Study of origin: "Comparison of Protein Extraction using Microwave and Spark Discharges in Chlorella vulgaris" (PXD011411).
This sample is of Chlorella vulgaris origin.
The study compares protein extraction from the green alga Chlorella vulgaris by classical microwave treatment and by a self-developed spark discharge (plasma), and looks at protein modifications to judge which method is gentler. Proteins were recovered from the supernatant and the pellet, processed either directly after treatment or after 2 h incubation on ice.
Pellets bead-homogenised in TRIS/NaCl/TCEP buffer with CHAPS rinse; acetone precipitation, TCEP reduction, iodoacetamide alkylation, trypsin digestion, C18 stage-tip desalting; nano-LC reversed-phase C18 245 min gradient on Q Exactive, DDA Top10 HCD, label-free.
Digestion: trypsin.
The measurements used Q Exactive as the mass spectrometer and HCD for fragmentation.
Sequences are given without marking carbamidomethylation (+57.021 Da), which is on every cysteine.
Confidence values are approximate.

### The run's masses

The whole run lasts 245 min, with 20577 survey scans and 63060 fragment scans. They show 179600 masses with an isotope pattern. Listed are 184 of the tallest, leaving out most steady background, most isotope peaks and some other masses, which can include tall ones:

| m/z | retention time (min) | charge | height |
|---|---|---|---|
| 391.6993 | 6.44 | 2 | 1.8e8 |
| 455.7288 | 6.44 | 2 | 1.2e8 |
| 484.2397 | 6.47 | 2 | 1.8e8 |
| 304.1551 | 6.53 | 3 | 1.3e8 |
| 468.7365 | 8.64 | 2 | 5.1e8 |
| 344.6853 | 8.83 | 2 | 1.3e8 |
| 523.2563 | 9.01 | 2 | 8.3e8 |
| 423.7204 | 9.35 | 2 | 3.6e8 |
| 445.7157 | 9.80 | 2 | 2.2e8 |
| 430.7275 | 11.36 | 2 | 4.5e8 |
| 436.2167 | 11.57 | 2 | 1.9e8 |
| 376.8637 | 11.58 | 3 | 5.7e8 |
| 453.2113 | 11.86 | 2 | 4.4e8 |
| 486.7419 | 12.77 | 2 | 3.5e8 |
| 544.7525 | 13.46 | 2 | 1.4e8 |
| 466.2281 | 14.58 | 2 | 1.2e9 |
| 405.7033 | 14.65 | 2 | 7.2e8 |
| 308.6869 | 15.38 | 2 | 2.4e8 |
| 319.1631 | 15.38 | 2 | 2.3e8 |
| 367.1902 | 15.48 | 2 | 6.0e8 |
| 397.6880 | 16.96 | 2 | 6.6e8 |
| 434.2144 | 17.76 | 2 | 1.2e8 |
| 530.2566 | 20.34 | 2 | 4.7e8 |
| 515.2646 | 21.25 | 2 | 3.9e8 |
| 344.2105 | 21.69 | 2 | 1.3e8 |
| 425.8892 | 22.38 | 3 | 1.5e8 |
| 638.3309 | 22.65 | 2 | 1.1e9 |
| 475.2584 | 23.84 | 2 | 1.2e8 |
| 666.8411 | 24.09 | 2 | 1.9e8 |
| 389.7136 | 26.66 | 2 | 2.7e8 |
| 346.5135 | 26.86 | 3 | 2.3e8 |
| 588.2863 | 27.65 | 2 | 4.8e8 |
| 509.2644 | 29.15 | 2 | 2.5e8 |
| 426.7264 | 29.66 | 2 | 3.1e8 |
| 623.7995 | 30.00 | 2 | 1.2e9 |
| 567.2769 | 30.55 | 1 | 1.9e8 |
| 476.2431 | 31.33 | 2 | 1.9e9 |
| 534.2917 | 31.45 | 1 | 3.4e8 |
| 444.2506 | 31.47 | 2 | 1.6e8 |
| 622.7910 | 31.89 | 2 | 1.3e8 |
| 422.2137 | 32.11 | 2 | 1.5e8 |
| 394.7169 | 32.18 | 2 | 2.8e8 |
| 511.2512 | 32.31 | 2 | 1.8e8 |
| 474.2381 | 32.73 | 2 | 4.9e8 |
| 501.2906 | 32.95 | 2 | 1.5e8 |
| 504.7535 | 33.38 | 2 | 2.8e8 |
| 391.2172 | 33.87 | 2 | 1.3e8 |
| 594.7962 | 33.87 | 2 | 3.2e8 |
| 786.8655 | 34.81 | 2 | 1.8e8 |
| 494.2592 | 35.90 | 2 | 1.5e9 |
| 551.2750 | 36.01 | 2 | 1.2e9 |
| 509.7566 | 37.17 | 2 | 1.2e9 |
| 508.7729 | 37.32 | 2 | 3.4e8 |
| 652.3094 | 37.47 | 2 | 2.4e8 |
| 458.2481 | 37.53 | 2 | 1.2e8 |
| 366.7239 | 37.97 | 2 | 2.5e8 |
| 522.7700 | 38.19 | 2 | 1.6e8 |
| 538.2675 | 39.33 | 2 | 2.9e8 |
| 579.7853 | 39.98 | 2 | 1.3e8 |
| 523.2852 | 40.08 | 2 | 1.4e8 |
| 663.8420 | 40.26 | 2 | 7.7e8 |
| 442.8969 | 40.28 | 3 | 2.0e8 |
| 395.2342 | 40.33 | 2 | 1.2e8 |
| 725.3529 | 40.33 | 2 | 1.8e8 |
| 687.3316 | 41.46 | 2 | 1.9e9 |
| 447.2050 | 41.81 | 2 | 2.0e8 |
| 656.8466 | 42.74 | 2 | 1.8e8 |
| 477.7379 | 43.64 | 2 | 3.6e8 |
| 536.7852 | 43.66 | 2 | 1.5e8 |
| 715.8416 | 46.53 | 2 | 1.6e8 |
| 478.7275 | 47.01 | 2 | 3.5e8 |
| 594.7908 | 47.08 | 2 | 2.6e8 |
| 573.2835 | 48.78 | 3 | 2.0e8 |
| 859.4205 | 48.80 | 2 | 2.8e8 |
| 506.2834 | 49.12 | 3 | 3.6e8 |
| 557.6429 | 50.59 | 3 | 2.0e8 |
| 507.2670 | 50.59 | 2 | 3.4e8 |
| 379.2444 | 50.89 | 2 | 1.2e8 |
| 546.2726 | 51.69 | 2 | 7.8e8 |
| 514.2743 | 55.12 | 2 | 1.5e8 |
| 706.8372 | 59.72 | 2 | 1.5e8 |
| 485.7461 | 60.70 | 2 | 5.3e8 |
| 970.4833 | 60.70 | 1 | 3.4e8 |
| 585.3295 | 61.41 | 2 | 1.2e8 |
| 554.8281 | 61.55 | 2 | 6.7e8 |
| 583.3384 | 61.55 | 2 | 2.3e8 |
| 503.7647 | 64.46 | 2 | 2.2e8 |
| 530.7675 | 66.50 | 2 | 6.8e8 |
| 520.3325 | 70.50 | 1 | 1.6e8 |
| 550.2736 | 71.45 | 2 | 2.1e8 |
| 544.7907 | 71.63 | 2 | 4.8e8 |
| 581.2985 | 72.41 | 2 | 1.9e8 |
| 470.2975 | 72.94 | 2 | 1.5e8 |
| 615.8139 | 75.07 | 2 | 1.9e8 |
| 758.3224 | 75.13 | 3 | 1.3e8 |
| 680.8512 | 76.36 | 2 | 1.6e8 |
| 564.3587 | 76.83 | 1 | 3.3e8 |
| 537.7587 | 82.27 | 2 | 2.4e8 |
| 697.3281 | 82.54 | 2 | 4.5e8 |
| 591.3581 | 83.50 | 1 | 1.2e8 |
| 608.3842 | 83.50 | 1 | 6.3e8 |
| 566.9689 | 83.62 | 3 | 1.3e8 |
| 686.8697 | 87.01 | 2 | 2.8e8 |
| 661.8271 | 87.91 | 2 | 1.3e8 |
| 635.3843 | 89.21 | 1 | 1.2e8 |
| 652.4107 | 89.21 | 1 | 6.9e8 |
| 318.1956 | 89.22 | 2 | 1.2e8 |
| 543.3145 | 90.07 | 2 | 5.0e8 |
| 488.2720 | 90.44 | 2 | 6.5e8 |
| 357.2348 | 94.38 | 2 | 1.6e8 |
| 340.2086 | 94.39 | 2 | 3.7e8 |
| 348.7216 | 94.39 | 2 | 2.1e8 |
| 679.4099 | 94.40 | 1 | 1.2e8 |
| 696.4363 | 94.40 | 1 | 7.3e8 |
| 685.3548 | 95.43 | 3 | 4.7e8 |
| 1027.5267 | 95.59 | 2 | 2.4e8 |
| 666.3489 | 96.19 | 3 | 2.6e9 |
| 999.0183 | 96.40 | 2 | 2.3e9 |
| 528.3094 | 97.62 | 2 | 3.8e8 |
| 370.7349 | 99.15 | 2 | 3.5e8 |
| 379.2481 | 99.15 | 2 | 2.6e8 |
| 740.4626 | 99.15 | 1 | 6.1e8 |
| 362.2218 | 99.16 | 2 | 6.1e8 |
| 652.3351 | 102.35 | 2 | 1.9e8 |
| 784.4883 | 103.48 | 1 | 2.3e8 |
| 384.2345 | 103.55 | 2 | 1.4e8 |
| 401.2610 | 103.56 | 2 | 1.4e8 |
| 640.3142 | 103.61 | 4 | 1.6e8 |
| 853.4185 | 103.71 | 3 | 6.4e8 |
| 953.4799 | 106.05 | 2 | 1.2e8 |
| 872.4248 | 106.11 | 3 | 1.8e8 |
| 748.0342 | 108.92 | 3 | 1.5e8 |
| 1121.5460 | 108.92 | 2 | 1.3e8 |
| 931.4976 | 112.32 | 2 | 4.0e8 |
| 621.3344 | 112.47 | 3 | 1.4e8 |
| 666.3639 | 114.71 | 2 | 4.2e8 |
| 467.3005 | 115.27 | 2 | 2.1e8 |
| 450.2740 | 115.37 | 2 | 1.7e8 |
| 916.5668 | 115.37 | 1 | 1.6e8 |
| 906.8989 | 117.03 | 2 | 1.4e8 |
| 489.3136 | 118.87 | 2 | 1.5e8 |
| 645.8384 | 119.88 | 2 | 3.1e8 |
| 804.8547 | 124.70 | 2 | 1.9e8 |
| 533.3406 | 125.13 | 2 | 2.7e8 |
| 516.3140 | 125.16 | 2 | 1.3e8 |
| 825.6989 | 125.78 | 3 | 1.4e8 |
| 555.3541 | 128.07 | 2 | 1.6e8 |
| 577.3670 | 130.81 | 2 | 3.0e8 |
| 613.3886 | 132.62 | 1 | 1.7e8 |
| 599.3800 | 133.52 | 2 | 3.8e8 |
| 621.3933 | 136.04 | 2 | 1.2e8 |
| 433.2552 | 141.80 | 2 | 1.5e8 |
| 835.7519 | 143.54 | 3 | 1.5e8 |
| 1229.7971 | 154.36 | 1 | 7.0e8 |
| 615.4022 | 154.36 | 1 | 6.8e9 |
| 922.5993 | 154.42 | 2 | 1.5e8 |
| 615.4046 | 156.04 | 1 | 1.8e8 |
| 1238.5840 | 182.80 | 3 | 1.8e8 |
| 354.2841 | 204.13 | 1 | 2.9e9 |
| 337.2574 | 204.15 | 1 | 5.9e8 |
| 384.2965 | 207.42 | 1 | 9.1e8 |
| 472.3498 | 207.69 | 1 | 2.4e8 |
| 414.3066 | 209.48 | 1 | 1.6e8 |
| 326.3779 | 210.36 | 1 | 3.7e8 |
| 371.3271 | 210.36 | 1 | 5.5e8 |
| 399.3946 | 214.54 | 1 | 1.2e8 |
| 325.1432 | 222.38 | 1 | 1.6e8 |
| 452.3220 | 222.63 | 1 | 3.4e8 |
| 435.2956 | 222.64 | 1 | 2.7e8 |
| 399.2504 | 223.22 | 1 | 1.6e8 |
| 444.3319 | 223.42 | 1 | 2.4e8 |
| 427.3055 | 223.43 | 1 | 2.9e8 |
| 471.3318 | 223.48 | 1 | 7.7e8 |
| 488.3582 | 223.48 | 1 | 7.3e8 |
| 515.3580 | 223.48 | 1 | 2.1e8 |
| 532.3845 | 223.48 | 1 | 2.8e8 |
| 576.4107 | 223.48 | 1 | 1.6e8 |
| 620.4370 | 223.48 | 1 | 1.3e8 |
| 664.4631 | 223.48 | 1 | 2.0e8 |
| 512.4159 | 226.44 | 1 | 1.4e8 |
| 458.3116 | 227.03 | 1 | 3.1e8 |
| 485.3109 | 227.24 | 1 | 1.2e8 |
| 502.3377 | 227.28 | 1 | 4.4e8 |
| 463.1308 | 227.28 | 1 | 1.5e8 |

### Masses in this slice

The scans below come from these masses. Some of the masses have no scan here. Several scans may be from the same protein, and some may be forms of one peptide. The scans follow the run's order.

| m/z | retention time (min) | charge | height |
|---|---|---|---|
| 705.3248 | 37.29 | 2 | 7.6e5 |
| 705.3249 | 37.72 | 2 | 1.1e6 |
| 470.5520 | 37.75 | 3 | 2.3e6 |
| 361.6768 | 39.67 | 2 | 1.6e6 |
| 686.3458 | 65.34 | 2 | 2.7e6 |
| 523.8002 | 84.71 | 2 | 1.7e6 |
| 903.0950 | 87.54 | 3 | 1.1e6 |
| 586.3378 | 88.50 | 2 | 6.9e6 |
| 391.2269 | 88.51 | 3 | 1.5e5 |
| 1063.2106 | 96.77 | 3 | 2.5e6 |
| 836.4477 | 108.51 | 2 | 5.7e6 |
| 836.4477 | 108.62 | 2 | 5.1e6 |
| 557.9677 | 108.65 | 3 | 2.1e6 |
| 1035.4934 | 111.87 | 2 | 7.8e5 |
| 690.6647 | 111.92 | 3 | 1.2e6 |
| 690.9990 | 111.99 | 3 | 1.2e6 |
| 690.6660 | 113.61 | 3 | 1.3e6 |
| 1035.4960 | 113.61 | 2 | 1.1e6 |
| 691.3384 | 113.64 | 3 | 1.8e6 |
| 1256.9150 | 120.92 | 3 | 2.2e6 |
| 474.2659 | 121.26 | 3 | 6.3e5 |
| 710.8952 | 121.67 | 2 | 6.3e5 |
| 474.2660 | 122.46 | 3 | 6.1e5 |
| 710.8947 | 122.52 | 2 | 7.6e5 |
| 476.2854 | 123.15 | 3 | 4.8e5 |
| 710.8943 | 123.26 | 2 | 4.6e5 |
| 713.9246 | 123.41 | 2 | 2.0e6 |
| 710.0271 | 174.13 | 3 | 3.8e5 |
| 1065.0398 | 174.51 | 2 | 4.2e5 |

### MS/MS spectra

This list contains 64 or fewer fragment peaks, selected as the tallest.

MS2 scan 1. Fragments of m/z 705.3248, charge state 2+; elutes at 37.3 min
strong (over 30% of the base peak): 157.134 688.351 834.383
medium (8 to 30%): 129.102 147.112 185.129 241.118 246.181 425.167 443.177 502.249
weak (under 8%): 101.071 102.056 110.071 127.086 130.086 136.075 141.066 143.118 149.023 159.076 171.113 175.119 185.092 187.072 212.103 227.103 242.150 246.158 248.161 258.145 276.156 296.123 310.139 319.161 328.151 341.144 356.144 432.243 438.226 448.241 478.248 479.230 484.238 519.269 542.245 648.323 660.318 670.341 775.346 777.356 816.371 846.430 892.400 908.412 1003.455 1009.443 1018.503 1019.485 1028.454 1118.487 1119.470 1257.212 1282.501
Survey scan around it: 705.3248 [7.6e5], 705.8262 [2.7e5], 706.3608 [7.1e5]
Ions assigned: y_1 +K 147.112 | y_2 +E 276.156 | y_4 +PE 502.249 | y_6 +SA 660.318 | y_7 +D 775.346 | y_9 +DI 1003.455 | y_10 +D 1118.487 | y_1-H2O 129.102 | y_1-NH3 130.086 | y_2-H2O 258.145 | y_4-H2O 484.238 | immonium E 102.056 | immonium Y 136.075
Potential peptides:
1) KYDDIDSAPEEK (confidence 90%)
From: Elongation factor Tu, chloroplastic (tufA, P56292)

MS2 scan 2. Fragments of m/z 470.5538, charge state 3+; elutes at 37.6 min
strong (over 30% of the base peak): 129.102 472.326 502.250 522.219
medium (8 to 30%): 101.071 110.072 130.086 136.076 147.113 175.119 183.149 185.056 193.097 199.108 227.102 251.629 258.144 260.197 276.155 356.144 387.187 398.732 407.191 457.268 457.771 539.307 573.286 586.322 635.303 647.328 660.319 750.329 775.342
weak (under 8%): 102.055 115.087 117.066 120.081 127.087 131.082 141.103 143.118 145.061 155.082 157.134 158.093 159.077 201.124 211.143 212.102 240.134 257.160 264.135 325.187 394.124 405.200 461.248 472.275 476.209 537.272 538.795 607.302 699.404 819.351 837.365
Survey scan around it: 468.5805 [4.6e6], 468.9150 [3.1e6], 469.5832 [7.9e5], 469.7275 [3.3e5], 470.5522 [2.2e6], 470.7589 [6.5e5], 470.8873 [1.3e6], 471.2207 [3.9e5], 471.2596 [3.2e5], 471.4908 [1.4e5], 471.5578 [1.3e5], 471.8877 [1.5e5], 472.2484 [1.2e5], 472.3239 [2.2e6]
Same neutral mass as scan 1, at another charge and at about the same time. Recurring here: that scan's y_1, y_2, y_4, y_6 and y_7.
Ions assigned: y_1 +K 147.113 | y_2 +E 276.155 | y_3 +E 405.200 | y_4 +P 502.250 | y_4++ 251.629 | y_5 +A 573.286 | y_6 +S 660.319 | y_7 +D 775.342 | b_3 +KYD 407.191 | b_4 +D 522.219 | b_5 +I 635.303 | b_6 +D 750.329 | b_7 +S 837.365 | y_1-H2O 129.102 | y_1-NH3 130.086 | y_2-H2O 258.144 | y_3-H2O 387.187 | b_7-H2O 819.351 | internal PEE 356.144 | internal YDD 394.124 | immonium E 102.055 | immonium Y 136.076
Potential peptides:
1) KYDDIDSAPEEK (confidence 99%)
From: Elongation factor Tu, chloroplastic (tufA, P56292)

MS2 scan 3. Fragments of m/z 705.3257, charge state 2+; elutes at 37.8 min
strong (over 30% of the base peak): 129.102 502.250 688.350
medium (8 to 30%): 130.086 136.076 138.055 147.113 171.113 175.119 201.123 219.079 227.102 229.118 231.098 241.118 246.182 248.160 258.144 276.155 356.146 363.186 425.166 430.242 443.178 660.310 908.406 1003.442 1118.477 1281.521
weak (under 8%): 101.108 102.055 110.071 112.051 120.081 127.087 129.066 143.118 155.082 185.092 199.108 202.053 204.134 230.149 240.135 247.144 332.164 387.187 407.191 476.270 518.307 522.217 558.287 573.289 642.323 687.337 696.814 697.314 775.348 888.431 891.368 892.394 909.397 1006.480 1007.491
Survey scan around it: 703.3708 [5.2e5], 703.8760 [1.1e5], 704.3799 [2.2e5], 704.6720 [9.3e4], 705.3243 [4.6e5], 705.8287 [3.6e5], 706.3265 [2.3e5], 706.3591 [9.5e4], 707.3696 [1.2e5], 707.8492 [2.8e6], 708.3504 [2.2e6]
Same precursor as scan 1. Shared peaks include that scan's y_1, y_2, y_4, y_6, y_7, y_9 and y_10.
Ions assigned: y_1 +K 147.113 | y_2 +E 276.155 | y_4 +PE 502.250 | y_5 +A 573.289 | y_6 +S 660.310 | y_7 +D 775.348 | y_8 +I 888.431 | y_9 +D 1003.442 | y_10 +D 1118.477 | b_3 +KYD 407.191 | b_4 +D 522.217 | b_8 908.406 | y_1-H2O 129.102 | y_1-NH3 130.086 | y_2-H2O 258.144 | y_3-H2O 387.187 | b_8-NH3 891.368 | a_1 101.108 | parent-NH3++ 696.814 | internal PEE 356.146 | immonium E 102.055 | immonium Y 136.076 | parent-NH3++ isotope 697.314
Potential peptides:
1) KYDDIDSAPEEK (confidence 99%)
From: Elongation factor Tu, chloroplastic (tufA, P56292)

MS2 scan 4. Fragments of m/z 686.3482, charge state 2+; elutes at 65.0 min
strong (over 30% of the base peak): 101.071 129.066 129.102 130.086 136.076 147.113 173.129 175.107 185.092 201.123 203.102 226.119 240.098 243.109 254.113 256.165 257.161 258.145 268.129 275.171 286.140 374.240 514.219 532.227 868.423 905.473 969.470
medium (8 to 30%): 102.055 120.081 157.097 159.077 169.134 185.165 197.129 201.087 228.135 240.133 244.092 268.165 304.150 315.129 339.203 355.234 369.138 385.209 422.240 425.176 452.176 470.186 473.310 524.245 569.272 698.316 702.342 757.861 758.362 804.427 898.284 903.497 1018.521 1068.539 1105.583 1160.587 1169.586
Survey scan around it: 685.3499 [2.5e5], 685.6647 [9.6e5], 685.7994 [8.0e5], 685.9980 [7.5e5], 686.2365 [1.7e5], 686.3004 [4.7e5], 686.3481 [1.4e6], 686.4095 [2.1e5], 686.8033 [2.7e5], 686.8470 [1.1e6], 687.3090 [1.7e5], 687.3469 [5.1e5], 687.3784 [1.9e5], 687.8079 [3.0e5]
Ions assigned: y_1 +K 147.113 | y_2 +Q 275.171 | y_3 +F 422.240 | y_4 +M[Oxidation] 569.272 | y_5 +E 698.316 | y_7 +GL 868.423 | y_8 +T 969.470 | y_9 +V 1068.539 | y_10 +T 1169.586 | b_2 +TT 203.102 | b_3 +T 304.150 | y_1-H2O 129.102 | y_1-NH3 130.086 | y_2-H2O 257.161 | y_2-NH3 258.145 | y_7-CH4SO 804.427 | y_8-CH4SO 905.473 | y_10-CH4SO 1105.583 | b_2-H2O 185.092 | b_3-H2O 286.140 | b_4-H2O 385.209 | a_2 175.107 | immonium Q 101.071 | immonium E 102.055 | immonium F 120.081
Potential peptides:
1) TTTVTGLEM[Oxidation]FQK (confidence 90%)
From: Elongation factor Tu, chloroplastic (tufA, P56292)

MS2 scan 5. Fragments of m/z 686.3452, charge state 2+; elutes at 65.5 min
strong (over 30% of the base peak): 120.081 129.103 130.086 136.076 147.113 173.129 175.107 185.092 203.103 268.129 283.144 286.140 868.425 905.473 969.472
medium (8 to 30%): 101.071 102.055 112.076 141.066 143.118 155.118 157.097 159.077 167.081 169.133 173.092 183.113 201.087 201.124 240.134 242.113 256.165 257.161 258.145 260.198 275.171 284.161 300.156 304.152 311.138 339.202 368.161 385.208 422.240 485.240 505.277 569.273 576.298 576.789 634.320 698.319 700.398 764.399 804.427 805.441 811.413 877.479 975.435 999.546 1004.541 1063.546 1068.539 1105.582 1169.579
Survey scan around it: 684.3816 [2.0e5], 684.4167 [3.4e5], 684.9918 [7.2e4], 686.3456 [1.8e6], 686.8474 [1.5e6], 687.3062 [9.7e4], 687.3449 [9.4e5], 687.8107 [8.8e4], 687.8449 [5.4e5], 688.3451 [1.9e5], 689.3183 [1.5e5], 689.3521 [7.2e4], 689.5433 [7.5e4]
Same precursor as scan 4. Shared peaks include that scan's y_2, y_3, y_4, y_5, y_7, y_8, y_9 and y_10.
Ions assigned: y_1 +K 147.113 | y_2 +Q 275.171 | y_3 +F 422.240 | y_4 +M[Oxidation] 569.273 | y_5 +E 698.319 | y_7 +GL 868.425 | y_8 +T 969.472 | y_8++ 485.240 | y_9 +V 1068.539 | y_10 +T 1169.579 | b_2 +TT 203.103 | b_3 +T 304.152 | y_1-H2O 129.103 | y_1-NH3 130.086 | y_2-H2O 257.161 | y_2-NH3 258.145 | y_4-CH4SO 505.277 | y_5-CH4SO 634.320 | y_7-CH4SO 804.427 | y_8-CH4SO 905.473 | y_9-CH4SO 1004.541 | y_10-CH4SO 1105.582 | y_10-H2O++ 576.298 | y_10-NH3++ 576.789 | b_2-H2O 185.092 | b_3-H2O 286.140 | b_4-H2O 385.208 | a_2 175.107 | internal TG-H2O 141.066 | internal TG 159.077 | internal TV-CO 173.129 | internal TV-H2O 183.113 | internal TV 201.124 | internal GLE 300.156 | immonium Q 101.071 | immonium E 102.055 | immonium F 120.081
Potential peptides:
1) TTTVTGLEM[Oxidation]FQK (confidence 99%)
From: Elongation factor Tu, chloroplastic (tufA, P56292)
Likely also present: FYGEITQQM[Oxidation]LK, charge 2, m/z 687.34; its peaks: y_2 260.198 | b_2 311.138 | b_3 368.161 | y_6 764.399 | y_7 877.479 | y_9 1063.546

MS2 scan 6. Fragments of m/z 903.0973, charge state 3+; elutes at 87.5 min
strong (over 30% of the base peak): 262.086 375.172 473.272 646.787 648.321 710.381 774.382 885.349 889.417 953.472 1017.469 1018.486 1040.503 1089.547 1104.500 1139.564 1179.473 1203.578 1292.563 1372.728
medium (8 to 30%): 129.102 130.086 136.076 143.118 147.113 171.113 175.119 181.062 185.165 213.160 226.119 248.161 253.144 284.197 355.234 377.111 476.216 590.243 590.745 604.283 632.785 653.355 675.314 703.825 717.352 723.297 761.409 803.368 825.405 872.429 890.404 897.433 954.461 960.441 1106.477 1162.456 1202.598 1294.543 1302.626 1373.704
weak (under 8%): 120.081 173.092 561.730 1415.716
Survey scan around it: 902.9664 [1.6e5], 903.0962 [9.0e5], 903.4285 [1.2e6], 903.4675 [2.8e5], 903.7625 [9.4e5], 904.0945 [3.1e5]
Ions assigned: y_1 +K 147.113 | y_2 +T 248.161 | y_4 +PQ 473.272 | y_6 +PM[Oxidation] 717.352 | y_7 +G 774.382 | y_8 +D 889.417 | y_9 +A 960.441 | y_10 +G 1017.469 | y_11 +S 1104.500 | y_12 +V 1203.578 | y_13 +V 1302.626 | y_14 +L 1415.716 | b_12 1179.473 | b_13 +I 1292.563 | y_1-H2O 129.102 | y_1-NH3 130.086 | y_7-CH4SO 710.381 | y_10-CH4SO 953.472 | y_11-CH4SO 1040.503 | y_12-CH4SO 1139.564 | b_12-NH3 1162.456 | parent-NH3+++ 897.433 | internal GIL 284.197
Potential peptides:
1) NMITGAAQM[Dioxidation]DGGILVVSGADGPM[Oxidation]PQTK (confidence 50%)
2) NM[Dioxidation]ITGAAQMDGGILVVSGADGPM[Oxidation]PQTK (confidence 35%)
3) anything else (confidence 15%)
The doubt is over which residue is modified.
From: Elongation factor Tu, chloroplastic (tufA, P56292)

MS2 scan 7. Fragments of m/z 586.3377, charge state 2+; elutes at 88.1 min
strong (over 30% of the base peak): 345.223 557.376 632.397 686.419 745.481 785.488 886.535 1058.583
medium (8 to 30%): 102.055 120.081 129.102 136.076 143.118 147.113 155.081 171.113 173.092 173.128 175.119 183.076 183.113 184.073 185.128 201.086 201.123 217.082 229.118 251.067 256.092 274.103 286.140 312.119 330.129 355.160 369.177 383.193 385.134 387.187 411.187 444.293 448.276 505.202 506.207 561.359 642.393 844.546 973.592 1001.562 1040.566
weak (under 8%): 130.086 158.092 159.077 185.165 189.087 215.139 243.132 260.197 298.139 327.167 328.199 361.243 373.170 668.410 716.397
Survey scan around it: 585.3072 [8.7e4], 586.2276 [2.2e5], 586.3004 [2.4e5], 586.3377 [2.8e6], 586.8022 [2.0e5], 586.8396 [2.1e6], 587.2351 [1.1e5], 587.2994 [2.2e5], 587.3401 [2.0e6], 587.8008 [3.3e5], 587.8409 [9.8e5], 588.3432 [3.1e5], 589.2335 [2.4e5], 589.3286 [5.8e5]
Ions assigned: y_1 +R 175.119 | y_3 +GL 345.223 | y_4 +V 444.293 | y_5 +L 557.376 | y_6 +E 686.419 | y_7 +V 785.488 | y_8 +T 886.535 | y_9 +D 1001.562 | y_10 +G 1058.583 | b_2 +IG 171.113 | b_3 +D 286.140 | b_4 +T 387.187 | y_1-NH3 158.092 | y_3-NH3 328.199 | y_6-H2O 668.410 | y_10-H2O 1040.566 | b_4-H2O 369.177 | a_2 143.118 | internal TV-CO 173.128 | internal TV-H2O 183.113 | internal DT-CO 189.087 | internal TV 201.123 | internal EL-CO 215.139 | internal DT 217.082 | internal VE 229.118 | internal EL 243.132 | internal GDT-H2O 256.092 | internal GDT 274.103 | internal GDTV 373.170 | immonium E 102.055
Potential peptides:
1) IGDTVELVGLR (confidence 99%)
From: Elongation factor Tu, chloroplastic (tufA, P56292)

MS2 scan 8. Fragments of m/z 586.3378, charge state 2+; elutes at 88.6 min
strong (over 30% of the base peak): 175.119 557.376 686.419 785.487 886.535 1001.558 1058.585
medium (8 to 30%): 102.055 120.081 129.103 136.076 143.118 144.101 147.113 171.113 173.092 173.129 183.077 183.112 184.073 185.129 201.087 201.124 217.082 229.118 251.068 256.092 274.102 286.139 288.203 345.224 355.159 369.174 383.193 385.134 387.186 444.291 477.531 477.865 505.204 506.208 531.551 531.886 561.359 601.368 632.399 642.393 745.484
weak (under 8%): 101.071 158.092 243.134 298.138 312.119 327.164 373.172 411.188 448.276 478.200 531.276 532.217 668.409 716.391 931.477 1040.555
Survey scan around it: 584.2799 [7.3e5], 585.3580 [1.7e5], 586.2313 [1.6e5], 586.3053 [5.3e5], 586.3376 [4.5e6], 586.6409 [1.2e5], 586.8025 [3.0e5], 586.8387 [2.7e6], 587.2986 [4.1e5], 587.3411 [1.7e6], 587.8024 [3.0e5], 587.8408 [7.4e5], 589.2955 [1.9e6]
The same precursor as scan 7. Shared peaks include that scan's y_3, y_4, y_5, y_6, y_7, y_8, y_9 and y_10.
Ions assigned: y_1 +R 175.119 | y_2 +L 288.203 | y_3 +G 345.224 | y_4 +V 444.291 | y_5 +L 557.376 | y_6 +E 686.419 | y_7 +V 785.487 | y_8 +T 886.535 | y_9 +D 1001.558 | y_10 +G 1058.585 | b_2 +IG 171.113 | b_3 +D 286.139 | b_4 +T 387.186 | y_1-NH3 158.092 | y_6-H2O 668.409 | b_4-H2O 369.174 | a_2 143.118 | internal TV-CO 173.129 | internal TV-H2O 183.112 | internal TV 201.124 | internal DT 217.082 | internal VE 229.118 | internal EL 243.134 | internal GDT-H2O 256.092 | internal GDT 274.102 | internal GDTV 373.172 | immonium E 102.055
Potential peptides:
1) IGDTVELVGLR (confidence 99%)
From: Elongation factor Tu, chloroplastic (tufA, P56292)

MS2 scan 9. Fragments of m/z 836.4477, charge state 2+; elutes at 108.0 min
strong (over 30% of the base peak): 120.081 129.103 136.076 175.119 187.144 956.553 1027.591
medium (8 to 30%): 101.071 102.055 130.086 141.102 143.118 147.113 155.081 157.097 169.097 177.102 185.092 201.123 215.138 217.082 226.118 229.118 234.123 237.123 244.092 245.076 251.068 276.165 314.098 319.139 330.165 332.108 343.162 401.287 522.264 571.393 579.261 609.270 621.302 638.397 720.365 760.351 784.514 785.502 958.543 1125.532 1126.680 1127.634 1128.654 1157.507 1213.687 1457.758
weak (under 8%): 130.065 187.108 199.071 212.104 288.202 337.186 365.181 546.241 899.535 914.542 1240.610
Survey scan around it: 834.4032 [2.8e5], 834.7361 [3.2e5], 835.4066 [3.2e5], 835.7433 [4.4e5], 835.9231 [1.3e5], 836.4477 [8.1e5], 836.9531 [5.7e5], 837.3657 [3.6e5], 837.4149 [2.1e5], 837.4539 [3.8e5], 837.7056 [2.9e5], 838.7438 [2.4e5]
Ions assigned: y_1 +R 175.119 | y_2 +L 288.202 | y_3 +L 401.287 | y_5 +GI 571.393 | y_7 +NV 784.514 | y_8 +D 899.535 | y_9 +G 956.553 | y_10 +A 1027.591 | y_12 +SV 1213.687 | y_14 +DE 1457.758 | b_2 +TL 215.138 | b_3 +D 330.165 | b_5 +ES 546.241 | a_2 187.144 | internal VG-CO 129.103 | internal VG 157.097 | internal SV-H2O 169.097 | internal SV 187.108 | internal ES-H2O 199.071 | internal LD-CO 201.123 | internal ES 217.082 | internal LD 229.118 | internal AGD 244.092 | internal DE 245.076 | internal DES-H2O 314.098 | internal DES 332.108 | internal VAGD 343.162 | immonium E 102.055
Potential peptides:
1) TLDESVAGDNVGILLR (confidence 99%)
From: Elongation factor Tu, chloroplastic (tufA, P56292)

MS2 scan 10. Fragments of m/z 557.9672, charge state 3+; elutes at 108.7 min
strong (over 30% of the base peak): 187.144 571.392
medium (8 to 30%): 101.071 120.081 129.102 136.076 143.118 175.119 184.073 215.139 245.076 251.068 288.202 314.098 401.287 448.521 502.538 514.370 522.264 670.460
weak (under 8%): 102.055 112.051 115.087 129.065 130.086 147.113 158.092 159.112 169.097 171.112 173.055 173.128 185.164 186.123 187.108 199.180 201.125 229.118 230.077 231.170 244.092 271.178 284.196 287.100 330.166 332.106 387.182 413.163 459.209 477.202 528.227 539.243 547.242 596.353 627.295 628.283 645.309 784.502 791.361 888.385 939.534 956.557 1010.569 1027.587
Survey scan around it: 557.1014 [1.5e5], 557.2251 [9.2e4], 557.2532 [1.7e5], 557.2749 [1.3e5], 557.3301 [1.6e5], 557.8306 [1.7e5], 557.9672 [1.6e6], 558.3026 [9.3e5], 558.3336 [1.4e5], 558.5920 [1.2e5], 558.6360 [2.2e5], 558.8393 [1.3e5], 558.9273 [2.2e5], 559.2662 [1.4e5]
Same neutral mass as scan 9, at another charge. Shared peaks include scan 9's b_3, y_1, y_2, y_3, y_5, y_7, y_9 and y_10.
Ions assigned: y_1 +R 175.119 | y_2 +L 288.202 | y_3 +L 401.287 | y_4 +I 514.370 | y_5 +G 571.392 | y_6 +V 670.460 | y_7 +N 784.502 | y_9 +GD 956.557 | y_10 +A 1027.587 | b_2 +TL 215.139 | b_3 +D 330.166 | b_4 +E 459.209 | b_6 +SV 645.309 | y_1-NH3 158.092 | y_2-NH3 271.178 | y_10-NH3 1010.569 | b_5-H2O 528.227 | b_6-H2O 627.295 | a_2 187.144 | internal AG-CO 101.071 | internal AG 129.065 | internal VA-CO 143.118 | internal SV-CO 159.112 | internal SV-H2O 169.097 | internal VA 171.112 | internal GD 173.055 | internal SV 187.108 | internal LD-CO 201.125 | internal LD 229.118 | internal DN 230.077 | internal AGD 244.092 | internal DE 245.076 | internal GIL 284.196 | internal GDN 287.100 | internal DES-H2O 314.098 | internal DES 332.106 | immonium E 102.055
Potential peptides:
1) TLDESVAGDNVGILLR (confidence 99%)
From: Elongation factor Tu, chloroplastic (tufA, P56292)

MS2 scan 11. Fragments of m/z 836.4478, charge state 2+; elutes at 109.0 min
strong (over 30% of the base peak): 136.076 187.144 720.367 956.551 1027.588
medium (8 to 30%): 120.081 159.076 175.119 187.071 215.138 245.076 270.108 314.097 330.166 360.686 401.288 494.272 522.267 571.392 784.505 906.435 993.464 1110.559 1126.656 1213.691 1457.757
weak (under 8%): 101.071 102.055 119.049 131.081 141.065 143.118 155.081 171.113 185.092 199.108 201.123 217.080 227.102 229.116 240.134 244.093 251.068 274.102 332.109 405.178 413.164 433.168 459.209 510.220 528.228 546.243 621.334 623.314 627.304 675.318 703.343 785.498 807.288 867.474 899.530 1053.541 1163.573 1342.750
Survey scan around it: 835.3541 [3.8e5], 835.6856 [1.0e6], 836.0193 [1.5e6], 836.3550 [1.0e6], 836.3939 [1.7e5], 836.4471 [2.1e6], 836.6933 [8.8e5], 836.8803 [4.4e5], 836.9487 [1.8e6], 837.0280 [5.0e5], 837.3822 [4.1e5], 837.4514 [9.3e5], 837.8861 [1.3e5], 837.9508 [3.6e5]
Same precursor as scan 9. Shared peaks include that scan's y_3, y_5, y_7, y_8, y_9, y_10, y_12 and y_14.
Ions assigned: y_1 +R 175.119 | y_3 +LL 401.288 | y_5 +GI 571.392 | y_7 +NV 784.505 | y_8 +D 899.530 | y_9 +G 956.551 | y_10 +A 1027.588 | y_11 +V 1126.656 | y_12 +S 1213.691 | y_14 +DE 1457.757 | b_2 +TL 215.138 | b_3 +D 330.166 | b_4 +E 459.209 | b_5 +S 546.243 | b_5-H2O 528.228 | b_6-H2O 627.304 | a_2 187.144 | internal VA-CO 143.118 | internal VA 171.113 | internal LD-CO 201.123 | internal ES 217.080 | internal LD 229.116 | internal AGD 244.093 | internal DE 245.076 | internal DES-H2O 314.097 | internal DES 332.109 | immonium E 102.055
Potential peptides:
1) TLDESVAGDNVGILLR (confidence 99%)
From: Elongation factor Tu, chloroplastic (tufA, P56292)

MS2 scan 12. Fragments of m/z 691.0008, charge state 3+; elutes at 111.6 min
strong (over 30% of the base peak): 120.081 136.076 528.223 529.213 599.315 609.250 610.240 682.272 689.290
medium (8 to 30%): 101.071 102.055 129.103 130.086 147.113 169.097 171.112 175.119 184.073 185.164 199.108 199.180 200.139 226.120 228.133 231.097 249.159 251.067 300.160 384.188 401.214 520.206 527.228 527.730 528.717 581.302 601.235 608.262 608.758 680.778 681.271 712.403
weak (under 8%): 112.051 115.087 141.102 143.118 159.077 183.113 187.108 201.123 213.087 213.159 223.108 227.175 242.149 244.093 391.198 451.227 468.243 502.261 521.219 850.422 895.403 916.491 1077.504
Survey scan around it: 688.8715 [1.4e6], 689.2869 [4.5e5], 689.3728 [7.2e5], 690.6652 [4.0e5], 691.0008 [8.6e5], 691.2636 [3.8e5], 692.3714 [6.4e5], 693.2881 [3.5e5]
Ions assigned: y_1 +R 175.119 | y_3 +PE 401.214 | y_4 +T 502.261 | y_5 +P 599.315 | y_5++ 300.160 | y_6 +I 712.403 | b_3 +IYN 391.198 | y_3-NH3 384.188 | y_5-H2O 581.302 | a_2 249.159 | immonium Q 101.071 | immonium E 102.055 | immonium Y 136.076
Potential peptides:
1) IYNLM[Oxidation]DQVDSYIPTPER selected as M+1 (confidence 90%)
From: Elongation factor Tu, chloroplastic (tufA, P56292)

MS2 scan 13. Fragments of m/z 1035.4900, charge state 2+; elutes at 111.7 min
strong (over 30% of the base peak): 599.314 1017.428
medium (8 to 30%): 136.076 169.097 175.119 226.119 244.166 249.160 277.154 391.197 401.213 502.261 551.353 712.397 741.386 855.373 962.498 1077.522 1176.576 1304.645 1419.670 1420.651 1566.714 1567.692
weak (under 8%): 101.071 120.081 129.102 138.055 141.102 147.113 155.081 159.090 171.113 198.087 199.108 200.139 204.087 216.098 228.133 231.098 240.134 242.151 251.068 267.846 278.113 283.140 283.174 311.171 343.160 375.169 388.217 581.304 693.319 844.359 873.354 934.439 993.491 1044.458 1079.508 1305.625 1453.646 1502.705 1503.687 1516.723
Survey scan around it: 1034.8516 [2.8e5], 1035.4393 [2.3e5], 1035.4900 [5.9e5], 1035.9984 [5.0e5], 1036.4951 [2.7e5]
Ions assigned: y_1 +R 175.119 | y_3 +PE 401.213 | y_4 +T 502.261 | y_5 +P 599.314 | y_6 +I 712.397 | y_8 +SY 962.498 | y_9 +D 1077.522 | y_11 +QV 1304.645 | y_12 +D 1419.670 | y_13 +M[Oxidation] 1566.714 | b_2 +IY 277.154 | b_3 +N 391.197 | y_5-H2O 581.304 | y_13-CH4SO 1502.705 | a_2 249.160 | internal PT-CO 171.113 | internal PT 199.108 | internal NL-CO 200.139 | internal NL 228.133 | internal YN 278.113 | internal DQV 343.160 | internal NLM[Oxidation] 375.169 | immonium Q 101.071 | immonium Y 136.076
Potential peptides:
1) IYNLM[Oxidation]DQVDSYIPTPER (confidence 90%)
From: Elongation factor Tu, chloroplastic (tufA, P56292)

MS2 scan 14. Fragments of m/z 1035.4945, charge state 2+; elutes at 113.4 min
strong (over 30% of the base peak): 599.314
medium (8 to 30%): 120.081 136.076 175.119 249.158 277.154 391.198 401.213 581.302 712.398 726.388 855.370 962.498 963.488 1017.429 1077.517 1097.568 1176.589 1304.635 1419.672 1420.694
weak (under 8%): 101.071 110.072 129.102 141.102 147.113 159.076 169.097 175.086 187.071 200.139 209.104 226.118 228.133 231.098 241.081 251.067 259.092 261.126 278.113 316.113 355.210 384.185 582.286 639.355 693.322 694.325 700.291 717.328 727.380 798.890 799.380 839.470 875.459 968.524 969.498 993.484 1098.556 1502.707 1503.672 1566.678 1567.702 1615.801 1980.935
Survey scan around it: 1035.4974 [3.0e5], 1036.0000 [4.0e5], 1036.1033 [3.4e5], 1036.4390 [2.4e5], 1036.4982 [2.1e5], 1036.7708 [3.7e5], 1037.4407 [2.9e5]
Same precursor as scan 13, but 2 min later. The peaks in common include scan 13's y_1, y_3, y_5, y_6, y_8, y_9, y_11 and y_12.
Ions assigned: y_1 +R 175.119 | y_3 +PE 401.213 | y_5 +PT 599.314 | y_6 +I 712.398 | y_7 +Y 875.459 | y_8 +S 962.498 | y_9 +D 1077.517 | y_10 +V 1176.589 | y_11 +Q 1304.635 | y_12 +D 1419.672 | b_2 +IY 277.154 | b_3 +N 391.198 | y_3-NH3 384.185 | y_5-H2O 581.302 | y_5-NH3 582.286 | y_13-CH4SO 1502.707 | y_14-CH4SO 1615.801 | a_2 249.158 | internal NL-CO 200.139 | internal NL 228.133 | internal LM[Oxidation] 261.126 | internal YN 278.113 | immonium Q 101.071 | immonium Y 136.076
Potential peptides:
1) IYNLM[Oxidation]DQVDSYIPTPER (confidence 99%)
From: Elongation factor Tu, chloroplastic (tufA, P56292)

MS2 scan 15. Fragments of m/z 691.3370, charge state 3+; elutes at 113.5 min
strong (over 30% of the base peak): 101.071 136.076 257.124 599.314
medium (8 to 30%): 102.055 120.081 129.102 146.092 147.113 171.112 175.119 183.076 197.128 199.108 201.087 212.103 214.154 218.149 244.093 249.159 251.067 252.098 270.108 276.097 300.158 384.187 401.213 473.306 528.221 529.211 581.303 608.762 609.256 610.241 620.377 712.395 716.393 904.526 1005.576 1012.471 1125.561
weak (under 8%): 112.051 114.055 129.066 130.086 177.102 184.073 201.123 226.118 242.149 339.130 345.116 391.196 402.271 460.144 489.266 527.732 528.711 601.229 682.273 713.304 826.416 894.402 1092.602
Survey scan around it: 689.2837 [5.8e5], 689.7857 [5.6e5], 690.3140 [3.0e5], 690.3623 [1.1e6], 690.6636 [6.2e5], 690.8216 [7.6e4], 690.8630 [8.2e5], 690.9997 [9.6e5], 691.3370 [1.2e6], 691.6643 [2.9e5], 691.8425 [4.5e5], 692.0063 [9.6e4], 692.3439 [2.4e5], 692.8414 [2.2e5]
Ions assigned: y_1 +R 175.119 | y_3 +PE 401.213 | y_5 +PT 599.314 | y_5++ 300.158 | y_6 +I 712.395 | b_3 +IYN 391.196 | b_7 894.402 | y_3-NH3 384.187 | y_5-H2O 581.303 | a_2 249.159 | immonium Q 101.071 | immonium E 102.055 | immonium Y 136.076
Potential peptides:
1) IYNLM[Oxidation]DQVDSYIPTPER selected as M+2 (confidence 85%)
2) anything else (confidence 15%)
From: Elongation factor Tu, chloroplastic (tufA, P56292)

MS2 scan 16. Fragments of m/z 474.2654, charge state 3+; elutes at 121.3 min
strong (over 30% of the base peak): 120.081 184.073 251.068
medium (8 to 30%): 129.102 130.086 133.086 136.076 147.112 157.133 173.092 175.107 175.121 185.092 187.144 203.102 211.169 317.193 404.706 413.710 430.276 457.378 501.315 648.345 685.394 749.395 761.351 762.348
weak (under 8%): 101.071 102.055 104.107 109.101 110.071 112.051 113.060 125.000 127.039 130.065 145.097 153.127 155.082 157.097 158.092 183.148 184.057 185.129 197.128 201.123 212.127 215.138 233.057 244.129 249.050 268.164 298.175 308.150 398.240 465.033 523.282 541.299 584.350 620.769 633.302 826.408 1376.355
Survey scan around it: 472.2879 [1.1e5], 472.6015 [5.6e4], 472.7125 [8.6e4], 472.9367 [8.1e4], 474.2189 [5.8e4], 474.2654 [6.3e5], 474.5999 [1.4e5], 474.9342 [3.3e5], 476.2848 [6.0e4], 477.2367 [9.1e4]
Ions assigned: y_1 +R 175.121 | y_3 +AA 317.193 | y_4 +L 430.276 | y_5 +A 501.315 | y_6 +M[Oxidation] 648.345 | y_7 +T 749.395 | b_2 +TT 203.102 | y_1-NH3 158.092 | y_6-CH4SO 584.350 | y_7-CH4SO 685.394 | b_2-H2O 185.092 | b_3-H2O 298.175 | b_6-H2O 541.299 | a_2 175.107 | internal TAA 244.129
Potential peptides:
1) TTLTAAITM[Oxidation]ALAAR (confidence 99%)
From: Elongation factor Tu, chloroplastic (tufA, P56292)

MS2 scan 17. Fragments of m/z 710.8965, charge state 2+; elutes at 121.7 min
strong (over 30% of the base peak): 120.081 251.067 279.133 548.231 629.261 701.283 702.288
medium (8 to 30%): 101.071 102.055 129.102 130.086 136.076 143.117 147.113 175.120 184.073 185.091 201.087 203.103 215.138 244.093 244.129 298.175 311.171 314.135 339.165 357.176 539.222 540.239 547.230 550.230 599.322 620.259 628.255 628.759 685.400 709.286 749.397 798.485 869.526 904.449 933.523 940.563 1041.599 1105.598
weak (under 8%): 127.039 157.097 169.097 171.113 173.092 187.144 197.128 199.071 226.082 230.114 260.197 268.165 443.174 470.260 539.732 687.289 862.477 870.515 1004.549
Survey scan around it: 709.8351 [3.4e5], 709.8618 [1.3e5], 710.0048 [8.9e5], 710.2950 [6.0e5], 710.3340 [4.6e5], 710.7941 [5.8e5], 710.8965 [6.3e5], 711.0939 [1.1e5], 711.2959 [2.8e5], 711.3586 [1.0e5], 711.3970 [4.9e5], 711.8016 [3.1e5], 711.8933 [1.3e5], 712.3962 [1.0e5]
Same neutral mass as scan 16, in a different charge state and at about the same time. Shared peaks include scan 16's b_2, y_1 and y_7.
Ions assigned: y_1 +R 175.120 | y_7 749.397 | y_8 +I 862.477 | y_9 +A 933.523 | y_10 +A 1004.549 | y_11 +T 1105.598 | b_2 +TT 203.103 | y_7-CH4SO 685.400 | y_8-CH4SO 798.485 | y_10-CH4SO 940.563 | y_11-CH4SO 1041.599 | b_2-H2O 185.091 | b_3-H2O 298.175 | b_5-H2O 470.260
Potential peptides:
1) TTLTAAITM[Oxidation]ALAAR (confidence 90%)
From: Elongation factor Tu, chloroplastic (tufA, P56292)

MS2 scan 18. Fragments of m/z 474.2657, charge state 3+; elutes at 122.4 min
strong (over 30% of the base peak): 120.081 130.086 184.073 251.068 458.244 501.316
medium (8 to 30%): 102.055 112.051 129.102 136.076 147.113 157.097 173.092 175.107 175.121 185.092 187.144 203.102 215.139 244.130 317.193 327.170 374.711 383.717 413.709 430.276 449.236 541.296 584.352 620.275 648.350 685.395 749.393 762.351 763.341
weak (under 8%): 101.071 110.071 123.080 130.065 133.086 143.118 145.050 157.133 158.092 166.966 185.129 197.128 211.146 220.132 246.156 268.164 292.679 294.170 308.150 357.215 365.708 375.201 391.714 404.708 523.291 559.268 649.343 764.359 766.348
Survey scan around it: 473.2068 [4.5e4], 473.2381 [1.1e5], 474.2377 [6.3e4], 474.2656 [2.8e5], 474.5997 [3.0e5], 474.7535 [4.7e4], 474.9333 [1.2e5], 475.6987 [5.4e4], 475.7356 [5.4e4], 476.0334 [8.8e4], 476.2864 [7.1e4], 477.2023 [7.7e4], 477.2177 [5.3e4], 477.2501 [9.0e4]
The same precursor as scan 16. Shared peaks include that scan's b_2, y_1, y_3, y_4, y_5, y_6 and y_7.
Ions assigned: y_1 +R 175.121 | y_2 +A 246.156 | y_3 +A 317.193 | y_4 +L 430.276 | y_5 +A 501.316 | y_6 +M[Oxidation] 648.350 | y_7 +T 749.393 | y_7++ 375.201 | b_2 +TT 203.102 | y_1-NH3 158.092 | y_6-CH4SO 584.352 | y_7-CH4SO 685.395 | b_2-H2O 185.092 | b_6-H2O 541.296 | a_2 175.107 | internal TAA 244.130 | internal LTAA 357.215
Potential peptides:
1) TTLTAAITM[Oxidation]ALAAR (confidence 99%)
From: Elongation factor Tu, chloroplastic (tufA, P56292)

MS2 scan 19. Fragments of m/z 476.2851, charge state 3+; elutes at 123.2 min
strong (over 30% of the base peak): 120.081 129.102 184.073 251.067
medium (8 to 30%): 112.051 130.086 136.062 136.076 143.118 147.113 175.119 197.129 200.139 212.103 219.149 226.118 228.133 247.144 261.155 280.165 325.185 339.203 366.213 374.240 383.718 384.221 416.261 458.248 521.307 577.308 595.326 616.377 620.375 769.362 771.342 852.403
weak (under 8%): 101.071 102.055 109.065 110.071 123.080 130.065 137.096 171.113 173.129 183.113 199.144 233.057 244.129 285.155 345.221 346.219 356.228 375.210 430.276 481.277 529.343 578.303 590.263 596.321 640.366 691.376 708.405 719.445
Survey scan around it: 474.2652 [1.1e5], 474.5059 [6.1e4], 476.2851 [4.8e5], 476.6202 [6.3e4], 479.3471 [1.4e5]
Ions assigned: y_1 +K 147.113 | y_2 +N 261.155 | y_3 +L 374.240 | y_4 +F 521.307 | y_5 +V 620.375 | y_6 +V 719.445 | b_2 +QV 228.133 | b_3 +G 285.155 | b_4 +V 384.221 | b_5 +P 481.277 | b_6 +N 595.326 | b_7 +I 708.405 | y_1-H2O 129.102 | y_1-NH3 130.086 | y_2-NH3 244.129 | y_3-H2O 356.228 | b_4-H2O 366.213 | b_6-H2O 577.308 | b_7-NH3 691.376 | a_1 101.071 | a_2 200.139 | internal PNI 325.185 | immonium F 120.081
Potential peptides:
1) QVGVPNIVVFLNK (confidence 99%)
From: Elongation factor Tu, chloroplastic (tufA, P56292)

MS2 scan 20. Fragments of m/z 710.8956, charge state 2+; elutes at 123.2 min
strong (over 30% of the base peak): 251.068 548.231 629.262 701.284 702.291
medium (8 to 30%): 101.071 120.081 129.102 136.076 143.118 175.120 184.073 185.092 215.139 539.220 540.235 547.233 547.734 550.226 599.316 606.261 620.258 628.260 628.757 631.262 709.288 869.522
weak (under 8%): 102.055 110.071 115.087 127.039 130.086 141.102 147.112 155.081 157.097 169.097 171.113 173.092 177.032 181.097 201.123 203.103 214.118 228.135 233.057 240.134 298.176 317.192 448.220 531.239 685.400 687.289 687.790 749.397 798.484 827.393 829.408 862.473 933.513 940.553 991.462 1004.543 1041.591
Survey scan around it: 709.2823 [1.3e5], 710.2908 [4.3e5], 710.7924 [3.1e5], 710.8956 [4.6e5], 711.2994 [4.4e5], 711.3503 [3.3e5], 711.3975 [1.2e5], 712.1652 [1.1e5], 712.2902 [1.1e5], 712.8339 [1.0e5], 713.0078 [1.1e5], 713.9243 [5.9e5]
The same neutral mass as scan 18, at another charge. Shared peaks include scan 18's b_2, y_1, y_3 and y_7.
Ions assigned: y_1 +R 175.120 | y_3 +AA 317.192 | y_7 749.397 | y_8 +I 862.473 | y_9 +A 933.513 | y_10 +A 1004.543 | b_2 +TT 203.103 | y_7-CH4SO 685.400 | y_8-CH4SO 798.484 | y_9-CH4SO 869.522 | y_10-CH4SO 940.553 | b_2-H2O 185.092 | b_3-H2O 298.176
Potential peptides:
1) TTLTAAITM[Oxidation]ALAAR (confidence 90%)
From: Elongation factor Tu, chloroplastic (tufA, P56292)

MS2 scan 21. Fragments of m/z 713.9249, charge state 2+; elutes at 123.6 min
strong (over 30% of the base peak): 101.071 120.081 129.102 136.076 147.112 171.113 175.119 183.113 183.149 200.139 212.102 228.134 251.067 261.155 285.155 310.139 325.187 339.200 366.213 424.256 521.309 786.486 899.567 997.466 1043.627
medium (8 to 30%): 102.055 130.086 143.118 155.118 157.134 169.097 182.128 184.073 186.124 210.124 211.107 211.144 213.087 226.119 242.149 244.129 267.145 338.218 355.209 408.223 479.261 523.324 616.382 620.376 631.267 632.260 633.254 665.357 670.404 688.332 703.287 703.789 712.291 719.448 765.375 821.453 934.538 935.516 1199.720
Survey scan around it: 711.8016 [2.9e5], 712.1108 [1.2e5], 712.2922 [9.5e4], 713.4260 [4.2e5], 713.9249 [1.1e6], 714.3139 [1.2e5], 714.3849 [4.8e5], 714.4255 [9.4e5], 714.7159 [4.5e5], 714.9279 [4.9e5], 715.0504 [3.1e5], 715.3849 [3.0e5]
Same neutral mass as scan 19, at another charge and at about the same time. Recurring here: scan 19's b_2, b_3, y_1, y_2, y_4, y_5 and y_6.
Ions assigned: y_1 +K 147.112 | y_2 +N 261.155 | y_4 +FL 521.309 | y_5 +V 620.376 | y_6 +V 719.448 | y_9 +PNI 1043.627 | y_11 +GV 1199.720 | b_2 +QV 228.134 | b_3 +G 285.155 | y_1-H2O 129.102 | y_1-NH3 130.086 | y_2-NH3 244.129 | b_2-H2O 210.124 | b_2-NH3 211.107 | b_3-H2O 267.145 | b_4-H2O 366.213 | a_1 101.071 | a_2 200.139 | internal PNI 325.187 | internal VPNI 424.256 | internal PNIVV 523.324 | immonium F 120.081
Potential peptides:
1) QVGVPNIVVFLNK (confidence 99%)
From: Elongation factor Tu, chloroplastic (tufA, P56292)
Likely also present: LAGVEM[Oxidation]APPDPILGVSVAFNK, charge 3, m/z 714.38; its peaks: b_3 242.149 | y_3 408.223 | y_4 479.261 | y_6 665.357 | b_7 688.332 | y_8 821.453 | y_9 934.538 | b_10 997.466

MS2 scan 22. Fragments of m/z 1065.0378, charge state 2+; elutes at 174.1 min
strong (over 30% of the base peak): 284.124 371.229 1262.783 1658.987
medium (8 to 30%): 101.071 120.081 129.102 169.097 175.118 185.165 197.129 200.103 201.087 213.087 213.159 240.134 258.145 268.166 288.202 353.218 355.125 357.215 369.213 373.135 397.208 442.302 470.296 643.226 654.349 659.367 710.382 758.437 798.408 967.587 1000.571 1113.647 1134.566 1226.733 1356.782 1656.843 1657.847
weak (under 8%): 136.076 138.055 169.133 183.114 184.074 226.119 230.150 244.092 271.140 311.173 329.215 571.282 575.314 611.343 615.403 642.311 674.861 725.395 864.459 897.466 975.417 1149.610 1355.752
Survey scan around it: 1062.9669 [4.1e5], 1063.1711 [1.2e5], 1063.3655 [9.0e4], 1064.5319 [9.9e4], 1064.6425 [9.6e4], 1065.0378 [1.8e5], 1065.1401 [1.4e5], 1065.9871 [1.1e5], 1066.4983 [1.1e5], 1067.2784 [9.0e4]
Ions assigned: y_1 +R 175.118 | y_2 +I 288.202 | y_5 +ELE 659.367 | y_6 +V 758.437 | y_8 +EL 1000.571 | y_9 +L 1113.647 | y_10 +L 1226.733 | y_11 +E 1355.752 | y_14 +DDA 1656.843 | b_3 +EDQ 373.135 | b_3-H2O 355.125 | immonium Q 101.071 | y_14 isotope 1657.847
Potential peptides:
1) EDQVDDAELLELVELEIR selected as M+1 (confidence 99%)
From: a variant or close relative of Elongation factor Tu, chloroplastic (tufA, P56292)

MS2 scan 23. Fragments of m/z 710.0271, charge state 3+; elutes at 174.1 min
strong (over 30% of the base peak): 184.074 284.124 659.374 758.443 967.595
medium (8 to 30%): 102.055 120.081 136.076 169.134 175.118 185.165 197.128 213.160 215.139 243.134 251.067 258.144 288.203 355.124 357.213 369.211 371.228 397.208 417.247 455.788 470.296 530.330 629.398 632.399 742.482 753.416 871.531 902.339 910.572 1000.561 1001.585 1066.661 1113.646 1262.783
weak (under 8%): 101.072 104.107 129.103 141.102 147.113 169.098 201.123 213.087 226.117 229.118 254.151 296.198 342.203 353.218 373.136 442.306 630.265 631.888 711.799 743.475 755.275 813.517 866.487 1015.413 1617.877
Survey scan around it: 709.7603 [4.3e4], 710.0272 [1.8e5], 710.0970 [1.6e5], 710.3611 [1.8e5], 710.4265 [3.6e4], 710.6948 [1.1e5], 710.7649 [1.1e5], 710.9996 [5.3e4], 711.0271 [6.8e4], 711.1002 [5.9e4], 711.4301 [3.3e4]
Ions assigned: y_1 +R 175.118 | y_2 +I 288.203 | y_3 +E 417.247 | y_4 +L 530.330 | y_5 +E 659.374 | y_6 +V 758.443 | y_7 +L 871.531 | y_8 +E 1000.561 | y_9 +L 1113.646 | b_3 +EDQ 373.136 | b_8 902.339 | b_9 +L 1015.413 | b_3-H2O 355.124 | b_7-H2O 755.275 | a_1 102.055 | internal ELV 342.203 | immonium Q 101.072
Potential peptides:
1) EDQVDDAELLELVELEIR (confidence 99%)
From: a variant or close relative of Elongation factor Tu, chloroplastic (tufA, P56292)

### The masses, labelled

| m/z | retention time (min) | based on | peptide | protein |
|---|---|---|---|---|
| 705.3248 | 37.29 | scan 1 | KYDDIDSAPEEK | tufA |
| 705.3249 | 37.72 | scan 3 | KYDDIDSAPEEK | tufA |
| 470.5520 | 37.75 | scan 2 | KYDDIDSAPEEK | tufA |
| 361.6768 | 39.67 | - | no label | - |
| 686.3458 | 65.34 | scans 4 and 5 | TTTVTGLEM[Oxidation]FQK | tufA |
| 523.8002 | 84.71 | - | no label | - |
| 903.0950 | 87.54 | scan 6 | NMITGAAQM[Dioxidation]DGGILVVSGADGPM[Oxidation]PQTK (site uncertain) | tufA |
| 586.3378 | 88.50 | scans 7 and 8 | IGDTVELVGLR | tufA |
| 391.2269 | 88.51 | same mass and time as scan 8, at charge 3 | IGDTVELVGLR | tufA |
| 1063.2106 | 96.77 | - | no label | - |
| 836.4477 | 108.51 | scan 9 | TLDESVAGDNVGILLR | tufA |
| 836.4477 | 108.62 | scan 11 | TLDESVAGDNVGILLR | tufA |
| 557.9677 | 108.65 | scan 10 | TLDESVAGDNVGILLR | tufA |
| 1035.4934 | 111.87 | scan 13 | IYNLM[Oxidation]DQVDSYIPTPER | tufA |
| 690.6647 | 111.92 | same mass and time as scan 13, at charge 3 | IYNLM[Oxidation]DQVDSYIPTPER | tufA |
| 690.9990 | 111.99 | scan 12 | IYNLM[Oxidation]DQVDSYIPTPER selected as M+1 | tufA |
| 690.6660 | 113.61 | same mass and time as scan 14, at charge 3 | IYNLM[Oxidation]DQVDSYIPTPER | tufA |
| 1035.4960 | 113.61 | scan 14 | IYNLM[Oxidation]DQVDSYIPTPER | tufA |
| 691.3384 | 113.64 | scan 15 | IYNLM[Oxidation]DQVDSYIPTPER selected as M+2 | tufA |
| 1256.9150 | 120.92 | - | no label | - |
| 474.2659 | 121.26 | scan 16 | TTLTAAITM[Oxidation]ALAAR | tufA |
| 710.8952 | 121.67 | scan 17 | TTLTAAITM[Oxidation]ALAAR | tufA |
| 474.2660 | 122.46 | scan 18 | TTLTAAITM[Oxidation]ALAAR | tufA |
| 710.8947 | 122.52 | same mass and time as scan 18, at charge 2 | TTLTAAITM[Oxidation]ALAAR | tufA |
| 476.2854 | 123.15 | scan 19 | QVGVPNIVVFLNK | tufA |
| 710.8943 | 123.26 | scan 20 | TTLTAAITM[Oxidation]ALAAR | tufA |
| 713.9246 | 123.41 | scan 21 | QVGVPNIVVFLNK | tufA |
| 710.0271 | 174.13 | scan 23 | EDQVDDAELLELVELEIR | a variant or close relative of tufA |
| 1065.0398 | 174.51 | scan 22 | EDQVDDAELLELVELEIR selected as M+1 | a variant or close relative of tufA |

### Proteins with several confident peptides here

- Scans 1, 2, 3, 4, 5, 6, 7, 8, 9, 10, 11, 12, 13, 14, 15, 16, 17, 18, 19, 20, 21, 22 and 23: 9 peptides of Elongation factor Tu, chloroplastic (tufA, P56292) or of its close relatives.